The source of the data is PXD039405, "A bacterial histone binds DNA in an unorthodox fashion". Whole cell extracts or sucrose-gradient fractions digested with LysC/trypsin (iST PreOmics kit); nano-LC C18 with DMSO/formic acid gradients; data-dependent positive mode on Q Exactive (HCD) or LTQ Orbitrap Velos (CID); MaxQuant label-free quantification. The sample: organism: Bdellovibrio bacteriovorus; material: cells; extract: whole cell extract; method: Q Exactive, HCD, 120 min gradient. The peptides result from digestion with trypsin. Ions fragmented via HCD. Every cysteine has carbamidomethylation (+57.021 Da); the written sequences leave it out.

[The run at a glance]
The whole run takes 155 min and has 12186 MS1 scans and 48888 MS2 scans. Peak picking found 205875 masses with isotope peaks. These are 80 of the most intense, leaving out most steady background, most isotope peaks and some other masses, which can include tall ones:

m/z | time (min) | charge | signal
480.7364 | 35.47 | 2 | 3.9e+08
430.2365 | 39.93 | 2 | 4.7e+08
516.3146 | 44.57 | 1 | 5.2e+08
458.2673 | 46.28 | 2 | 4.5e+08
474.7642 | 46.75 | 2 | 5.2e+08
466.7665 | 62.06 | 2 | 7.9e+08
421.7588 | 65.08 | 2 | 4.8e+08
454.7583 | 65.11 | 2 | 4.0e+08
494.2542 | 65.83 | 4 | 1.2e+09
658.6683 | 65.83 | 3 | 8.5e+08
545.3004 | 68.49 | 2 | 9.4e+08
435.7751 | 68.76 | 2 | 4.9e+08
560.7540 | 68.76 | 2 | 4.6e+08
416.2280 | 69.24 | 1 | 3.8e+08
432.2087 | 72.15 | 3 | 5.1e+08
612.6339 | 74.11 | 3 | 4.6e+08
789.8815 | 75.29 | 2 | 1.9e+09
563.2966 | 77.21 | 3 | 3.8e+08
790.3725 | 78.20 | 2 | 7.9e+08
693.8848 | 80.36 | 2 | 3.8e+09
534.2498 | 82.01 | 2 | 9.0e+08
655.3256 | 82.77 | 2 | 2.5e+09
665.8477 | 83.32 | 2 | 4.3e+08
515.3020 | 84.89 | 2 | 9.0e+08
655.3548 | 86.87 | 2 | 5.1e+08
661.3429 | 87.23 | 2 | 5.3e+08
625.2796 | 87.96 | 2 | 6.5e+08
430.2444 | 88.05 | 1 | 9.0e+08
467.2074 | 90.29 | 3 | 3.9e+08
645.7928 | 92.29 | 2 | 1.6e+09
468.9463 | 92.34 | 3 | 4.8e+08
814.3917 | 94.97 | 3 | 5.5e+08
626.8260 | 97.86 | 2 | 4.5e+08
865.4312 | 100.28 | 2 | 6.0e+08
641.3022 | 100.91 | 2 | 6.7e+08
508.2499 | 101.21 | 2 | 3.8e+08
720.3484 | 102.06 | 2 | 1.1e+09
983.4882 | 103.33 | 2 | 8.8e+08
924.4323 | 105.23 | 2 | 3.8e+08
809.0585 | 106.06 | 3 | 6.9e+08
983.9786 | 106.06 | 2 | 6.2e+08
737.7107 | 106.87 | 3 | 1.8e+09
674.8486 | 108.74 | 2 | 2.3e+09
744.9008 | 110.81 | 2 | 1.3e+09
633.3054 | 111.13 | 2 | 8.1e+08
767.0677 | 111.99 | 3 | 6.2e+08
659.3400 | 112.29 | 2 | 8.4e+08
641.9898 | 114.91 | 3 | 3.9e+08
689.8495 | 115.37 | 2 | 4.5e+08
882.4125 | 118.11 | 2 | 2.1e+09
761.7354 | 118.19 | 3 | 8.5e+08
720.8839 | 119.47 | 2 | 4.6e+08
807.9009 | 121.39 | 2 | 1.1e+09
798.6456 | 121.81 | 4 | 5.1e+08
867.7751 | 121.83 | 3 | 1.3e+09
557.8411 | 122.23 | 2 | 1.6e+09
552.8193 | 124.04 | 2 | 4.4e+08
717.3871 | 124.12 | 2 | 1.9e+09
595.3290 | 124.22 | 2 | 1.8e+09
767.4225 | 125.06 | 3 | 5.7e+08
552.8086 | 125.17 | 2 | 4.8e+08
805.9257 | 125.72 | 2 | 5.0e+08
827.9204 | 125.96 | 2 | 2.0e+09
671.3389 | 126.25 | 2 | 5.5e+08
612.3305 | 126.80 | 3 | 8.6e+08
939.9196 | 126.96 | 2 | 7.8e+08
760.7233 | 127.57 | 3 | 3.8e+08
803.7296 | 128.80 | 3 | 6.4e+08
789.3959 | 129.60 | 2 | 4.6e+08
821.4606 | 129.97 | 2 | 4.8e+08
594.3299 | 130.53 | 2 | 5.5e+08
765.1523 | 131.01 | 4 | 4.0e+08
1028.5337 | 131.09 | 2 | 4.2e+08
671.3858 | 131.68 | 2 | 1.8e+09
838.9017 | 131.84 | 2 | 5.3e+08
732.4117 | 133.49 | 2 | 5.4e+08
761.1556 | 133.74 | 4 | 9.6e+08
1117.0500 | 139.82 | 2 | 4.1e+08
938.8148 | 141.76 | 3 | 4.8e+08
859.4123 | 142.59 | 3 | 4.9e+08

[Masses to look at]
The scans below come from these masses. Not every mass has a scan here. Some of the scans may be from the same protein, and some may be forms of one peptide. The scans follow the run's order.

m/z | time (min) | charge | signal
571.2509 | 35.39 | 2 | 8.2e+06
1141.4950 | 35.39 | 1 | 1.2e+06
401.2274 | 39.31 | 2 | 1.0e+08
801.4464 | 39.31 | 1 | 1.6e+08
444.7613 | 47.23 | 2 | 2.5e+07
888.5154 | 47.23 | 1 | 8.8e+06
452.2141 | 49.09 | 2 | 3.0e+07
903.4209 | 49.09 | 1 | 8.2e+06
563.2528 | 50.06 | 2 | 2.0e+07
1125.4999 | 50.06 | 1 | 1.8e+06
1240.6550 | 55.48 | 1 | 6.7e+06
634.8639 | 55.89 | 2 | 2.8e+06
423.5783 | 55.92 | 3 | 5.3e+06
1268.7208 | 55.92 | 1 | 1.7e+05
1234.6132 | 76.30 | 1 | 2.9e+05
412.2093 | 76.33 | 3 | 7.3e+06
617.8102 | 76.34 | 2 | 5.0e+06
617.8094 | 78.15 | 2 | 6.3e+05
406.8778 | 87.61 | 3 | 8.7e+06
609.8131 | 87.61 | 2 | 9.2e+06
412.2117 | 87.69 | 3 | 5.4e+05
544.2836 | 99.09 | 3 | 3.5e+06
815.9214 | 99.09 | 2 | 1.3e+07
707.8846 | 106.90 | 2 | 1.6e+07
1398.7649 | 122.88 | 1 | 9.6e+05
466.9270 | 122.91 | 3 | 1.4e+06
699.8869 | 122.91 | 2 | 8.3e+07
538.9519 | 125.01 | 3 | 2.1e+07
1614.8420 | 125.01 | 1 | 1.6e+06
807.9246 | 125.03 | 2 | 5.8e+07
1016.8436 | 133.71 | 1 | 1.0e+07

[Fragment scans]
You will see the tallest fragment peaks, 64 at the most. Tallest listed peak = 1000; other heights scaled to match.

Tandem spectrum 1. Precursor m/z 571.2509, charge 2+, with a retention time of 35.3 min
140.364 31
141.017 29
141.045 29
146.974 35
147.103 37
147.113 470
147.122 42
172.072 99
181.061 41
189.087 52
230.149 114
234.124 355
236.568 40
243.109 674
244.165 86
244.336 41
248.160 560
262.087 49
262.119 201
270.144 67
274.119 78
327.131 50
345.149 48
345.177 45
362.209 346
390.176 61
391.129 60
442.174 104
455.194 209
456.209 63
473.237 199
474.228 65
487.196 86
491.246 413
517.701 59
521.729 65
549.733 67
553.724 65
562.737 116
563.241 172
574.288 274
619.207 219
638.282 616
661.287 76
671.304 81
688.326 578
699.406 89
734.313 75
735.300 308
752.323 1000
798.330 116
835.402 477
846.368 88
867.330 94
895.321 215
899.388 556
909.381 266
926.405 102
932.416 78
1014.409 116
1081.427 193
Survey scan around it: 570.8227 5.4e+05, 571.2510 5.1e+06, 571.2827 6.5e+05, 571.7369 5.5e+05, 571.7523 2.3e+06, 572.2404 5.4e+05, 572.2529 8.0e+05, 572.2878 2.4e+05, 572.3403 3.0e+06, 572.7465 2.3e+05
Hits:
1) AGNFNM(ox)ENTK (99%)
Ions assigned: y1 147.11; int GN 172.07; y2-H2O 230.15; int NF-CO 234.12; b3 243.11; y2 248.16; int NM(ox) 262.09; int NF 262.12; y3-NH3 345.18; y3 362.21; b4 390.18; int NM(ox)E 391.13; y4-H2O 473.24; b5-NH3 487.20; y4 491.25; prec-NH3²⁺ 562.74; y5 638.28; y6-CH4SO 688.33; y6-H2O 734.31; y6-NH3 735.30; y6 752.32; y7 899.39

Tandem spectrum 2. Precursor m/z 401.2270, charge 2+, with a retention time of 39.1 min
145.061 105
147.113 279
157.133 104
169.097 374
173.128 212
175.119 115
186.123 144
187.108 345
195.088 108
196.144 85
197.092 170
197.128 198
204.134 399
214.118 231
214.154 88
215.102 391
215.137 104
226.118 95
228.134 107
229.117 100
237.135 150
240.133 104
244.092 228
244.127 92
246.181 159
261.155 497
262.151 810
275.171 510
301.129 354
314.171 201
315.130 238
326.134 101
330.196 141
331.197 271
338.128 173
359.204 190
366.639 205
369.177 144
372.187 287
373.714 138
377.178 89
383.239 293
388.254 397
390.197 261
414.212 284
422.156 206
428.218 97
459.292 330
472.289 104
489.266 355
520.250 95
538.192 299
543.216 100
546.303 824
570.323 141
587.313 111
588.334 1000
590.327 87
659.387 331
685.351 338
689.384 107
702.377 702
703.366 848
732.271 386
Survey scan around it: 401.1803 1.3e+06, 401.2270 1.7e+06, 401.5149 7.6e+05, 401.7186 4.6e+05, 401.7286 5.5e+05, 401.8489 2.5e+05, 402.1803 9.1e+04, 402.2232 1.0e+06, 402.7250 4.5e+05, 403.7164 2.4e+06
Hits:
1) VNEALAGK (99%)
Ions assigned: y1 147.11; a2 186.12; y2-NH3 187.11; b2-NH3 197.09; y2 204.13; b2 214.12; y3 275.17; int EAL 314.17; int NEA 315.13; b3-NH3 326.13; y4 388.25; y5 459.29; y6-H2O 570.32; y6 588.33; y7-NH3 685.35; y7 702.38

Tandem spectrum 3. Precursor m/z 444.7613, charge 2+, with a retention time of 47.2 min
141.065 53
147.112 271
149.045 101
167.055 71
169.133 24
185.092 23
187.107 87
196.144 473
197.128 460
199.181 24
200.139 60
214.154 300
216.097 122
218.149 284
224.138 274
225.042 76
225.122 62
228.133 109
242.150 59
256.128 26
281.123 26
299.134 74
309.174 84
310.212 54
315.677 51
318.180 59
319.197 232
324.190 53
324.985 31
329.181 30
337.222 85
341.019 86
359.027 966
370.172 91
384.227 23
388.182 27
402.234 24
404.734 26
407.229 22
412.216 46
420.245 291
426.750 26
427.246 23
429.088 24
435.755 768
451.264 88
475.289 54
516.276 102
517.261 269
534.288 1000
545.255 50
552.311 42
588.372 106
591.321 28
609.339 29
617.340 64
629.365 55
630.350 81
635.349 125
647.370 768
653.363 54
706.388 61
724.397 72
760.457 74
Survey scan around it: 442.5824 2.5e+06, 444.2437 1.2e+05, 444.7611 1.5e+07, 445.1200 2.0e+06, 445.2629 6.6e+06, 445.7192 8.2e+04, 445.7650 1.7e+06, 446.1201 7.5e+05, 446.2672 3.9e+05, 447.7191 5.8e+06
Hits:
1) QLINTTAK (99%)
Ions assigned: y1 147.11; y2-H2O 200.14; a2 214.15; int NT 216.10; y2 218.15; b2-H2O 224.14; b2-NH3 225.12; int IN 228.13; b2 242.15; y6-NH3²⁺ 315.68; y3 319.20; y6²⁺ 324.19; int INT 329.18; b3-H2O 337.22; int NTTA 388.18; y4-H2O 402.23; y4 420.25; prec-H2O²⁺ 435.76; b4-H2O 451.26; y5-H2O 516.28; y5-NH3 517.26; y5 534.29; b5-H2O 552.31; y6-H2O 629.37; y6-NH3 630.35; y6 647.37; b6-H2O 653.36; b7-H2O 724.40; y7 760.46

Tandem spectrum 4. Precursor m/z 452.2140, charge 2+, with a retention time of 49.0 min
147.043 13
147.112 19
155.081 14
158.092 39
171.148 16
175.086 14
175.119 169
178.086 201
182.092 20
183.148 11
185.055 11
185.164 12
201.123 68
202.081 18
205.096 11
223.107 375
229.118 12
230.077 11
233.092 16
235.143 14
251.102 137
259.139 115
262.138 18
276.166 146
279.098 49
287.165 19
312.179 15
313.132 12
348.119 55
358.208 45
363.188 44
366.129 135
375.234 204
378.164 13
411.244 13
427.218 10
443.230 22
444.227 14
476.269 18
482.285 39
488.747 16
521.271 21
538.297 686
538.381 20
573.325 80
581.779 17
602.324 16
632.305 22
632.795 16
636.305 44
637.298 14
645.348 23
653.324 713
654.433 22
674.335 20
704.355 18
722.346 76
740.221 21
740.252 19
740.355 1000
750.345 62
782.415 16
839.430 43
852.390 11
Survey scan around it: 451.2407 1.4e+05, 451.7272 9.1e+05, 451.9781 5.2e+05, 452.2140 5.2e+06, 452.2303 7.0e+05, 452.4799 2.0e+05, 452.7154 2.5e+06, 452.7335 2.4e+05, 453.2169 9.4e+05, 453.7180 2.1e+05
Hits:
1) YSDYVTR (99%)
Ions assigned: y1-NH3 158.09; y1 175.12; int VT 201.12; a2 223.11; b2-H2O 233.09; b2 251.10; y2-NH3 259.14; y2 276.17; int DY 279.10; b3-H2O 348.12; y3-NH3 358.21; b3 366.13; y3 375.23; int DYV 378.16; y4-NH3 521.27; y4 538.30; y5 653.32; y6-H2O 722.35; y6 740.36
Likely interfering peptide: NDLVVTGEHGHYAVHR/4 at m/z 451.73, with b2 230.08; y2 312.18; y3 411.24; y4 482.29; y5 645.35; y7 839.43

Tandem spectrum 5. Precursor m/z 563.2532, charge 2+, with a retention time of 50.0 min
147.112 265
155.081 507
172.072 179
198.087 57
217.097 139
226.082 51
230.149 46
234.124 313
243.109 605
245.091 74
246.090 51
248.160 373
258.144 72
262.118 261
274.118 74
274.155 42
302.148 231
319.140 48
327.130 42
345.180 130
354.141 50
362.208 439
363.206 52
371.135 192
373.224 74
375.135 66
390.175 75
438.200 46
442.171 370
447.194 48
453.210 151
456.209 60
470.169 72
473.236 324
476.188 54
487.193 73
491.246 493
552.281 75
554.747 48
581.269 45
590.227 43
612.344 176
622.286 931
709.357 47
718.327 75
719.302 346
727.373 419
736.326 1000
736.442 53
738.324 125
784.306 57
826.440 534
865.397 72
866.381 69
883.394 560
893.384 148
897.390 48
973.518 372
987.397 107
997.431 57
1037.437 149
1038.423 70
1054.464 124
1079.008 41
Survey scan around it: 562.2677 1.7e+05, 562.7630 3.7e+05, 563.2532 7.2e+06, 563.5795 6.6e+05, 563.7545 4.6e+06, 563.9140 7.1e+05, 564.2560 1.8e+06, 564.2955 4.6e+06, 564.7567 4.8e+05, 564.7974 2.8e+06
Against scan 1, this peptide measures about 16.00 Da lighter. Recurring here: scan 1's b3, b4, y1, y2, y3 and y4. Moved by the same mass: scan 1's y5 to 622.29, y6 to 736.33, y7 to 883.39.
Hits:
1) AGNFNMENTK (99%)
Ions assigned: y1 147.11; int GN 172.07; b3-NH3 226.08; y2-H2O 230.15; int NF-CO 234.12; b3 243.11; int NM 246.09; y2 248.16; int NF 262.12; int GNF 319.14; y3-NH3 345.18; y3 362.21; int NME 375.14; b4 390.18; y4-H2O 473.24; b5-NH3 487.19; y4 491.25; prec-NH3²⁺ 554.75; y5 622.29; y6-H2O 718.33; y6-NH3 719.30; y6 736.33; y7-H2O 865.40; y7-NH3 866.38; y7 883.39; y8 997.43; y9-NH3 1037.44; y9 1054.46

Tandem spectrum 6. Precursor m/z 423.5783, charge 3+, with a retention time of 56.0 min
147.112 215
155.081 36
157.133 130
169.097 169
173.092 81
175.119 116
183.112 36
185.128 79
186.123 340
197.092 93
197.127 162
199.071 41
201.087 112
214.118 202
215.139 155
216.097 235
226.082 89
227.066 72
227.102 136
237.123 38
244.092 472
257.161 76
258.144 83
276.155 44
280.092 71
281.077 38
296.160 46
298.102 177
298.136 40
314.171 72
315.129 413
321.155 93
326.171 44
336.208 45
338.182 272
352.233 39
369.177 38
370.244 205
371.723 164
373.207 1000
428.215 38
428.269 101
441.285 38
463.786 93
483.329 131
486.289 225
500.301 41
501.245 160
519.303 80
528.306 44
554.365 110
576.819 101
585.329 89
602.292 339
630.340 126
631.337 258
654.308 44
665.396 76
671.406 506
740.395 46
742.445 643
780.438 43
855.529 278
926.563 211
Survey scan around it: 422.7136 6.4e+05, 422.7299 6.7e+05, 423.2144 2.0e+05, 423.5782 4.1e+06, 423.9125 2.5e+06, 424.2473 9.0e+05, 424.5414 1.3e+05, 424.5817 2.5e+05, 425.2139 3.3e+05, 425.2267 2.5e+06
Against scan 2, this peptide measures about 467.27 Da heavier. Recurring here: that scan's b2 and y1. Moved by the same mass: scan 2's y2 to 671.41 (y6 here), y3 to 742.45 (y7 here), y4 to 855.53 (y8 here), y5 to 926.56 (y9 here).
Hits:
1) VNEALAGKLPEK (99%)
Ions assigned: y1 147.11; int AL-CO 157.13; int EA-CO 173.09; int AL 185.13; a2 186.12; b2-NH3 197.09; int EA 201.09; b2 214.12; int NE-CO 216.10; int NE-H2O 226.08; int PE 227.10; int NE 244.09; int AGK 257.16; y2-H2O 258.14; y2 276.16; int EAL-H2O 296.16; int EAL 314.17; int NEA 315.13; y6²⁺ 336.21; int LAGK 370.24; y7²⁺ 371.72; y3 373.21; int NEAL 428.22; y8²⁺ 428.27; y9²⁺ 463.79; y4 486.29; y10-H2O²⁺ 519.30; y10²⁺ 528.31; y11-NH3²⁺ 576.82; y11²⁺ 585.33; y6 671.41; y7 742.45; y8 855.53; y9 926.56

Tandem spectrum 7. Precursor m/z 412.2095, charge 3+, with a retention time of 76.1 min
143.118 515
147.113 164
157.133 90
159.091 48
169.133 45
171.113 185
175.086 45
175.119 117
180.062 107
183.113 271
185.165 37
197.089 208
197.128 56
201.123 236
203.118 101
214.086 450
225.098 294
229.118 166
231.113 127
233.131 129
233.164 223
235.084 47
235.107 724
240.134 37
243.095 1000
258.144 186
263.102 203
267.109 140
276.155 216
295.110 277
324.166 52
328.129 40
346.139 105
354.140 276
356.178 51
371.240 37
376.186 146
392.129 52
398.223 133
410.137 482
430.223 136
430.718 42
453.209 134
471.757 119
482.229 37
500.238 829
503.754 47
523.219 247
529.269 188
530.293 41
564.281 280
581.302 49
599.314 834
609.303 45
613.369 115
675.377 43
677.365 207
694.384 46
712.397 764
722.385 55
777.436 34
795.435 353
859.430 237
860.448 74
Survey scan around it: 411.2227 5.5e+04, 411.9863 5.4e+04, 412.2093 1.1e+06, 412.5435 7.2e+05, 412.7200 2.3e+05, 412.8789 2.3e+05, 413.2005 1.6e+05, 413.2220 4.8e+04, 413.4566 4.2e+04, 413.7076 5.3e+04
Hits:
1) LDFM(ox)IVSHEK (99%)
Ions assigned: y1 147.11; a2 201.12; b2 229.12; y2-H2O 258.14; y2 276.16; int VSH 324.17; int SHE 354.14; b3 376.19; y7-CH4SO²⁺ 398.22; int DFM(ox) 410.14; y7²⁺ 430.22; int VSHE 453.21; y8-CH4SO²⁺ 471.76; y8²⁺ 503.75; b4 523.22; y5-H2O 581.30; y5 599.31; y6-H2O 694.38; y6 712.40; y7-CH4SO 795.44; y7 859.43

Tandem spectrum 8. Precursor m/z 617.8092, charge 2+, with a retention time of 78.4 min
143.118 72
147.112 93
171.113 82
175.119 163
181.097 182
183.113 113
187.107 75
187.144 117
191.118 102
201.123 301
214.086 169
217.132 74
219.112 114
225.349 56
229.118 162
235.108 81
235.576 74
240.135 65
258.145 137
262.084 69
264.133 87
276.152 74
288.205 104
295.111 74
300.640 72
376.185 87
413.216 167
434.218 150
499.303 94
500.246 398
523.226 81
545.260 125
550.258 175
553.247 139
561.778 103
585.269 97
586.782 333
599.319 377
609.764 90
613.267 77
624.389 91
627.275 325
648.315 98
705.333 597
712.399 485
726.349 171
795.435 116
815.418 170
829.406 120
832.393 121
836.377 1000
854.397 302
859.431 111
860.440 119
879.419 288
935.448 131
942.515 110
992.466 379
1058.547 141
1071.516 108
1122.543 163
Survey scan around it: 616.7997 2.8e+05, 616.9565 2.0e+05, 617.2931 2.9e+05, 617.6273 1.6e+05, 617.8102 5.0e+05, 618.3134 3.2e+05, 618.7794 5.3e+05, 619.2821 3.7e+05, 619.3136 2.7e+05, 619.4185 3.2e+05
The same neutral mass as scan 7, in a different charge state, but 2 min later. Shared peaks include that scan's b2, b3, b4, y1, y2, y5, y6 and y7.
Hits:
1) LDFM(ox)IVSHEK (99%)
Ions assigned: y1 147.11; a2 201.12; b2 229.12; y2-H2O 258.15; y2 276.15; b3 376.19; y3 413.22; y4 500.25; b4 523.23; y5 599.32; y6 712.40; y7-CH4SO 795.44; y7 859.43; y7+i 860.44
Likely interfering peptide: M(ox)PGVMGVDVCR/2 at m/z 618.78, with y1 175.12; y3 434.22; y5 648.32; y6 705.33; y7 836.38; y8 935.45; y9 992.47

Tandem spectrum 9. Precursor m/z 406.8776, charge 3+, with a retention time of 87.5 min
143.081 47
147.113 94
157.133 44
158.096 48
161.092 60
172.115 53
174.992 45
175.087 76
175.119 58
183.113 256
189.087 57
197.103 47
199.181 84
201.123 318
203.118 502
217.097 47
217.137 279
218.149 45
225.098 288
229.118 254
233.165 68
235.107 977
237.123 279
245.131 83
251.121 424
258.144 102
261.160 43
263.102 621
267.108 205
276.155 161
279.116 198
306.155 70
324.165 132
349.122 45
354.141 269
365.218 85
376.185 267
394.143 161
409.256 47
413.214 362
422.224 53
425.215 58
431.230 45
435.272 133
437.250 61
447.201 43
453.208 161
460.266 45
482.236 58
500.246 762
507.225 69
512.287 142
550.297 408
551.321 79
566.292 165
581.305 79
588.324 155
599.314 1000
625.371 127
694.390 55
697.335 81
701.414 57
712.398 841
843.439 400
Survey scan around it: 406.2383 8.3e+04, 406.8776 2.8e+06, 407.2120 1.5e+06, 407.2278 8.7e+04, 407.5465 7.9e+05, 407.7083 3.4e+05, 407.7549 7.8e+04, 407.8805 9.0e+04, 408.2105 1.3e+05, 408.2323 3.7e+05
Relative to scan 8, the neutral mass is about 15.99 Da lighter. The peaks in common include scan 8's b2, b3, y1, y2, y3, y4, y5 and y6. Moved by the same mass: scan 8's b4 to 507.23, y7 to 843.44.
Hits:
1) LDFMIVSHEK (99%)
Ions assigned: y1 147.11; a2 201.12; b2 229.12; y2-H2O 258.14; y2 276.16; int VSH-H2O 306.16; int VSH 324.17; int SHE 354.14; b3 376.19; int DFM 394.14; y3 413.21; y7²⁺ 422.22; int MIVS 431.23; int IVSH 437.25; int VSHE 453.21; y4-H2O 482.24; y4 500.25; b4 507.23; y5-H2O 581.31; y5 599.31; y6-H2O 694.39; y6 712.40; y7 843.44

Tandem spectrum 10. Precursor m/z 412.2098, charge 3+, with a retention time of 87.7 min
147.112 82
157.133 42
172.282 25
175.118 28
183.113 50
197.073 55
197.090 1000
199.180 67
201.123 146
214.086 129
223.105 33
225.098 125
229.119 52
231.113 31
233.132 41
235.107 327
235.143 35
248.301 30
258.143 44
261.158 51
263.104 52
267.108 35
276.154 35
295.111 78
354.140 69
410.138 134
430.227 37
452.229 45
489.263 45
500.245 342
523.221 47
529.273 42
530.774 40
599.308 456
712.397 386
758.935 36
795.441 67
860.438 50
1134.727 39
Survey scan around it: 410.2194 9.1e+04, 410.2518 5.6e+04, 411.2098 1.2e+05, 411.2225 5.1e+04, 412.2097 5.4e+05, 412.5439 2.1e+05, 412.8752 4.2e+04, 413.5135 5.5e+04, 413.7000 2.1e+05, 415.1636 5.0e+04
Same precursor as scan 7, but 12 min later. Shared peaks include that scan's b2, b4, y1, y2, y5, y6 and y7²⁺.
Hits:
1) LDFM(ox)IVSHEK (99%)
Ions assigned: y1 147.11; a2 201.12; b2 229.12; y2-H2O 258.14; y2 276.15; int SHE 354.14; int DFM(ox) 410.14; y7²⁺ 430.23; y4 500.25; b4 523.22; y5 599.31; y6 712.40

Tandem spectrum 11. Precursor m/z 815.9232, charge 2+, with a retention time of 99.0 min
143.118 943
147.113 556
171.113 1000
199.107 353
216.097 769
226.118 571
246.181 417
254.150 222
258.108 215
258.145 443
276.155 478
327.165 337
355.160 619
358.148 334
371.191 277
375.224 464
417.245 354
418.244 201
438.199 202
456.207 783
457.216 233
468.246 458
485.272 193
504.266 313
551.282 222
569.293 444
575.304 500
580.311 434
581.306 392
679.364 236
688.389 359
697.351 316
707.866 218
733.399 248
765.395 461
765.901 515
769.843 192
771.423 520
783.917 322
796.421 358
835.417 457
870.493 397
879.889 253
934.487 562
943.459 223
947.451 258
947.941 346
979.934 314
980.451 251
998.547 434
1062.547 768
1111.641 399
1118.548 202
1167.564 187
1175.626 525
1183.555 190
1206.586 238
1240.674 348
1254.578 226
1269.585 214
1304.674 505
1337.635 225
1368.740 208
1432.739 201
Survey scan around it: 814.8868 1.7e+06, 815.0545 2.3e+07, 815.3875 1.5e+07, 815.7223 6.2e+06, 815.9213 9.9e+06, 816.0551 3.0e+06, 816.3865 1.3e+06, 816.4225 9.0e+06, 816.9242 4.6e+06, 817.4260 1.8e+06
Hits:
1) TPQELQVM(ox)IAEVEK (99%)
Ions assigned: y1 147.11; a2 171.11; b2 199.11; int PQ 226.12; int QE 258.11; y2-H2O 258.15; y2 276.16; b3 327.17; int PQE 355.16; int QEL 371.19; y3 375.22; b4-H2O 438.20; b4 456.21; int PQEL 468.25; y4 504.27; b5-H2O 551.28; b5 569.29; y5 575.30; y6 688.39; b6 697.35; y12-H2O²⁺ 707.87; y13-CH4SO²⁺ 733.40; y13²⁺ 765.40; y13²⁺+i 765.90; y7-CH4SO 771.42; prec-CH4SO²⁺ 783.92; b7 796.42; y7 835.42; y8-CH4SO 870.49; y8 934.49; b8 943.46; y9-CH4SO 998.55; y9 1062.55; y10 1175.63; y11-CH4SO 1240.67; y11 1304.67; y12-CH4SO 1368.74; y12 1432.74

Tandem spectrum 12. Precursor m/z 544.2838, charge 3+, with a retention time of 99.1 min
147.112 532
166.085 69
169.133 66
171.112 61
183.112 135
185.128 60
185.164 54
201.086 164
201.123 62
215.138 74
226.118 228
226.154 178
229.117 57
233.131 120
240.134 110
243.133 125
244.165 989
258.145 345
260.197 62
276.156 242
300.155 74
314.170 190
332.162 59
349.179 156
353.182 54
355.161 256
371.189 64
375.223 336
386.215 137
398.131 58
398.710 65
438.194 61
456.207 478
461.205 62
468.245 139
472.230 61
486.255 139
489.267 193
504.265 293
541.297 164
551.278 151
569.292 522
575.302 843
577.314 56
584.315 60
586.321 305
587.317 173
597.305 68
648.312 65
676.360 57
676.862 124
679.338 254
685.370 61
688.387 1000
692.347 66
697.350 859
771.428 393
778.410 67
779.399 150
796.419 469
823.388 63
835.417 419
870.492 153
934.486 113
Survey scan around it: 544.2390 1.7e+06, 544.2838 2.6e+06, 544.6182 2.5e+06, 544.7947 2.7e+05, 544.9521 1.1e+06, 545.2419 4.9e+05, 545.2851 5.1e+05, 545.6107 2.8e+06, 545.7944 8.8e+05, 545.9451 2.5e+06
The same neutral mass as scan 11, at another charge and at about the same time. Shared peaks include that scan's y1, y2, y3, y4, y5, y6, y7 and y8.
Hits:
1) TPQELQVM(ox)IAEVEK (99%)
Ions assigned: y1 147.11; a2 171.11; int IA 185.13; int AE 201.09; int EV-CO 201.12; int EL-CO 215.14; int PQ 226.12; int EV 229.12; int EL 243.13; y2-H2O 258.15; y2 276.16; int AEV 300.16; int IAE 314.17; int M(ox)IA 332.16; int QEL-H2O 353.18; int PQE 355.16; int QEL 371.19; y3 375.22; b4-H2O 438.19; b4 456.21; int M(ox)IAE 461.21; int PQEL 468.25; y4-H2O 486.26; y4 504.27; a5 541.30; b5-H2O 551.28; b5 569.29; y5 575.30; b6-H2O 679.34; y6 688.39; b6 697.35; y7-CH4SO 771.43; b7-H2O 778.41; b7-NH3 779.40; b7 796.42; y7 835.42; y8-CH4SO 870.49; y8 934.49

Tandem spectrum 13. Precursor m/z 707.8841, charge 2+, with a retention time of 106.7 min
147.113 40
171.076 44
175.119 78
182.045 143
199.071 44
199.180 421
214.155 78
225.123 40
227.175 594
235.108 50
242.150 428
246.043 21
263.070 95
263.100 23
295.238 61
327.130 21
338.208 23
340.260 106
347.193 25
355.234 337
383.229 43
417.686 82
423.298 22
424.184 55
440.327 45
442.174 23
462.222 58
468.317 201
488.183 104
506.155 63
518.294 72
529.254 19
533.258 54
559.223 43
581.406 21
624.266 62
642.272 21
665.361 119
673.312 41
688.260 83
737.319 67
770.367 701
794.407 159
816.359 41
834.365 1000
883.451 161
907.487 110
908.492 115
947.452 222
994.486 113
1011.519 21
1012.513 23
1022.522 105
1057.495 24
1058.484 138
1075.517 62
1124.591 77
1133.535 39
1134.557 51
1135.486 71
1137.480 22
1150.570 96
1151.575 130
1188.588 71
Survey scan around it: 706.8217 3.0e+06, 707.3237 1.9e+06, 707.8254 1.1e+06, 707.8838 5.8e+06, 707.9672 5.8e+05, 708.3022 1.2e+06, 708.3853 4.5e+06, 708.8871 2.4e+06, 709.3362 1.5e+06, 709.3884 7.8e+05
Hits:
1) ILIQLPGM(ox)ADAEK (99%)
Ions assigned: y1 147.11; a2 199.18; int IQ-CO 214.16; b2 227.18; int IQ 242.15; b3 340.26; y3 347.19; int LIQ 355.23; y8²⁺ 417.69; a4 440.33; y4 462.22; b4 468.32; int PGM(ox)AD 488.18; y10-H2O²⁺ 529.25; y5 533.26; b5 581.41; y7-CH4SO 673.31; y7 737.32; y8-CH4SO 770.37; y8-H2O 816.36; y8 834.37; y9-CH4SO 883.45; y9 947.45; y10-H2O 1057.50; y10-NH3 1058.48; y10 1075.52; y11-CH4SO 1124.59; y11 1188.59
Likely interfering peptide: DM(ox)QDIEFTIER/2 at m/z 706.82, with y1 175.12; b2 263.07; b4 506.16; y4 518.29; y5 665.36; y6 794.41; y7 907.49; y8 1022.52; y9 1150.57

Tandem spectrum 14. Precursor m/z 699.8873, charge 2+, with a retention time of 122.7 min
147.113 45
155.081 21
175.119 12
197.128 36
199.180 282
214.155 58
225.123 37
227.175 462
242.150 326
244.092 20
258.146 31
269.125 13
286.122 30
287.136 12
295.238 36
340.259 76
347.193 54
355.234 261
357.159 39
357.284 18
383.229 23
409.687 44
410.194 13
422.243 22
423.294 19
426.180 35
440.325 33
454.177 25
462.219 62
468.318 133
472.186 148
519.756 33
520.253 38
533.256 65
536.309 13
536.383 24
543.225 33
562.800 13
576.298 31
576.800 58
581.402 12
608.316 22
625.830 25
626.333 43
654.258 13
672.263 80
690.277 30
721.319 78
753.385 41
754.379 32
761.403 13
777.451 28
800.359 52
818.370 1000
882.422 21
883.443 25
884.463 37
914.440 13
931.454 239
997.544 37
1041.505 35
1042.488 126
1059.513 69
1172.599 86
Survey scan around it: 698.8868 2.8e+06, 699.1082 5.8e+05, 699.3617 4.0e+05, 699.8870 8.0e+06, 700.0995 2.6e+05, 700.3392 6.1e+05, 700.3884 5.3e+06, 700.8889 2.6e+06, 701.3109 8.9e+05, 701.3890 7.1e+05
Compared with scan 13, this peptide measures about 15.99 Da lighter. Shared peaks include scan 13's b2, b3, b4, b5, y1, y3, y4 and y5. Shifted by that mass, divided by the ion's charge: that scan's y7 to 721.32, y8 to 818.37, y8²⁺ to 409.69, y9 to 931.45, y10 to 1059.51.
Hits:
1) ILIQLPGMADAEK (99%)
Ions assigned: y1 147.11; int PG 155.08; a2 199.18; int IQ-CO 214.16; b2 227.18; int IQ 242.15; y2-H2O 258.15; int PGM 286.12; b3 340.26; y3 347.19; int LIQ 355.23; int PGMA 357.16; y8²⁺ 409.69; a4 440.33; y4 462.22; b4 468.32; int PGMAD 472.19; y5 533.26; int PGMADA 543.23; b5 581.40; y7 721.32; y8-H2O 800.36; y8 818.37; y9 931.45; y10-H2O 1041.51; y10-NH3 1042.49; y10 1059.51; y11 1172.60

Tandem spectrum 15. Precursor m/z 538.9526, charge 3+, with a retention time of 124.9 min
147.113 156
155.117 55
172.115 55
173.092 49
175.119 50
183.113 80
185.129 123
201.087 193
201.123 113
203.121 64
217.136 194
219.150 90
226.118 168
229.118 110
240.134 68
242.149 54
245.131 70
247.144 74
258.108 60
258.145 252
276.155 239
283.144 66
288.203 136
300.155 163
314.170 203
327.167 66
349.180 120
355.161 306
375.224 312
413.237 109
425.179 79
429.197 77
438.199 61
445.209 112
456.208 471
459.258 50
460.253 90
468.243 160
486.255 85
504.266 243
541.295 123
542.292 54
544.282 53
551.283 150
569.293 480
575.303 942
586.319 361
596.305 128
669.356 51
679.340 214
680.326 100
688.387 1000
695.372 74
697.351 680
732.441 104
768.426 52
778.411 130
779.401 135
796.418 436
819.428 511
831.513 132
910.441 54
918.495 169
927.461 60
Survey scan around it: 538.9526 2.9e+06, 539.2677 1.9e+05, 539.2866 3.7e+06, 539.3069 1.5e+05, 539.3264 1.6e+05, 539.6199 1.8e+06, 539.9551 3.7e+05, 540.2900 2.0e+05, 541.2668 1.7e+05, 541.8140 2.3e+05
Relative to scan 12, this peptide measures about 15.99 Da lighter. Recurring here: that scan's b6, b7, y1, y2, y3, y4, y5 and y6. Moved by the same mass: that scan's y7 to 819.43, y8 to 918.50.
Hits:
1) TPQELQVMIAEVEK (99%)
Ions assigned: y1 147.11; int AE-CO 173.09; int IA 185.13; int AE 201.09; int EV-CO 201.12; int MI-CO 217.14; int PQ 226.12; int EV 229.12; int LQ 242.15; int MI 245.13; int QE 258.11; y2-H2O 258.15; y2 276.16; int AEV 300.16; int IAE 314.17; b3 327.17; int PQE 355.16; y3 375.22; int IAEV 413.24; int AEVE 429.20; b4-H2O 438.20; int MIAE 445.21; b4 456.21; int PQEL 468.24; y4-H2O 486.26; y4 504.27; a5 541.30; b5-H2O 551.28; b5 569.29; y5 575.30; int PQELQ 596.31; a6 669.36; b6-H2O 679.34; b6-NH3 680.33; y6 688.39; int PQELQV 695.37; b6 697.35; a7 768.43; b7-H2O 778.41; b7 796.42; y7 819.43; b8-NH3 910.44; y8 918.50; b8 927.46

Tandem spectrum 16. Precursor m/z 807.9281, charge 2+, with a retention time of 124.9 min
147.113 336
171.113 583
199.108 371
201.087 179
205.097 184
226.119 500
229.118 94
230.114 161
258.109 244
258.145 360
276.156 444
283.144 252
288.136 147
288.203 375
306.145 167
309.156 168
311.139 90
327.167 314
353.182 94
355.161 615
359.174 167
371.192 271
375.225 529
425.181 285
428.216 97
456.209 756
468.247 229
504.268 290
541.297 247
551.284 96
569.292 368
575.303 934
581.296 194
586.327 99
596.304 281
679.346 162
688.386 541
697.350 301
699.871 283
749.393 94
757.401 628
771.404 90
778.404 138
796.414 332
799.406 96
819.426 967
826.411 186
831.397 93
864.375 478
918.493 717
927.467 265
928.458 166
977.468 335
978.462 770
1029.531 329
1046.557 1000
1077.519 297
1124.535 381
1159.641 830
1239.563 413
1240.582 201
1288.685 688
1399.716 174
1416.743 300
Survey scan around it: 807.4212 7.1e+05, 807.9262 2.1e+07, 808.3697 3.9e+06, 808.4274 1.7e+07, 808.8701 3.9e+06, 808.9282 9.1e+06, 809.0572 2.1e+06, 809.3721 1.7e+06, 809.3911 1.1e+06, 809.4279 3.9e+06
Same neutral mass as scan 15, at another charge and at about the same time. Shared peaks include that scan's y1, y2, y3, y4, y5, y6, y7 and y8.
Hits:
1) TPQELQVMIAEVEK (99%)
Ions assigned: y1 147.11; a2 171.11; b2 199.11; int AE 201.09; int PQ 226.12; int EV 229.12; int QE-CO 230.11; int QE 258.11; y2-H2O 258.15; y2 276.16; b3-H2O 309.16; b3 327.17; int QEL-H2O 353.18; int PQE 355.16; int QVM 359.17; int QEL 371.19; y3 375.23; a4 428.22; b4 456.21; int PQEL 468.25; y4 504.27; a5 541.30; b5-H2O 551.28; b5 569.29; y5 575.30; int PQELQ 596.30; b6-H2O 679.35; y6 688.39; b6 697.35; y12-H2O²⁺ 699.87; y13²⁺ 757.40; b7-H2O 778.40; b7 796.41; prec-NH3²⁺ 799.41; y7 819.43; y8 918.49; b8 927.47; y9-NH3 1029.53; y9 1046.56; y10 1159.64; y11 1288.69; y12-NH3 1399.72; y12 1416.74

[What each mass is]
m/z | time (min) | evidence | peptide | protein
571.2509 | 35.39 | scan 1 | AGNFNM(ox)ENTK | secD
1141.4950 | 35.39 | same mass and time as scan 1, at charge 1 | AGNFNM(ox)ENTK | secD
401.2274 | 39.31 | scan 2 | VNEALAGK | secD
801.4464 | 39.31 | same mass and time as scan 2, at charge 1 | VNEALAGK | secD
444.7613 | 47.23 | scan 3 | QLINTTAK | secD
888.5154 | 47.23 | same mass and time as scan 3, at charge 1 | QLINTTAK | secD
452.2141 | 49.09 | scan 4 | YSDYVTR | secD
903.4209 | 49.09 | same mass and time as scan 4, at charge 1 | YSDYVTR | secD
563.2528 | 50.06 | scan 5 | AGNFNMENTK | secD
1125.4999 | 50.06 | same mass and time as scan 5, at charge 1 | AGNFNMENTK | secD
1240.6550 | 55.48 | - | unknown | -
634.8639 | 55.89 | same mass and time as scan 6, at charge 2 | VNEALAGKLPEK | secD
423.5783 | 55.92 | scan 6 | VNEALAGKLPEK | secD
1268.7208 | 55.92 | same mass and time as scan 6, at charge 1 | VNEALAGKLPEK | secD
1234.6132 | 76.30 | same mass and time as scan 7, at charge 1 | LDFM(ox)IVSHEK | secD
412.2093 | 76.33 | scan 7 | LDFM(ox)IVSHEK | secD
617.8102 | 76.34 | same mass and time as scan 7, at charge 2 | LDFM(ox)IVSHEK | secD
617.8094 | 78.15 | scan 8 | LDFM(ox)IVSHEK | secD
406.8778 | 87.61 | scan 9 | LDFMIVSHEK | secD
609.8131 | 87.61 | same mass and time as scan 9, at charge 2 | LDFMIVSHEK | secD
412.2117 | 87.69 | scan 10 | LDFM(ox)IVSHEK | secD
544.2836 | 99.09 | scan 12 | TPQELQVM(ox)IAEVEK | secD
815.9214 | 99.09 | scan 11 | TPQELQVM(ox)IAEVEK | secD
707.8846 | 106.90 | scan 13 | ILIQLPGM(ox)ADAEK | secD
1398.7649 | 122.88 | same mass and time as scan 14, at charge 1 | ILIQLPGMADAEK | secD
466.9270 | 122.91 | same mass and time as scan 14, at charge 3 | ILIQLPGMADAEK | secD
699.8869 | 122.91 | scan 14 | ILIQLPGMADAEK | secD
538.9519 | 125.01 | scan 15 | TPQELQVMIAEVEK | secD
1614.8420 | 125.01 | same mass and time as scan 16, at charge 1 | TPQELQVMIAEVEK | secD
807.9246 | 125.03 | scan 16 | TPQELQVMIAEVEK | secD
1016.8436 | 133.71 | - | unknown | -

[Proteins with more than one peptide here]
- Scans 1, 2, 3, 4, 5, 6, 7, 8, 9, 10, 11, 12, 13, 14, 15 and 16: 8 peptides of Protein translocase subunit SecD (secD, Q6MKZ2). These scans cover residues 179-191 and 194-254 of its 564 residues.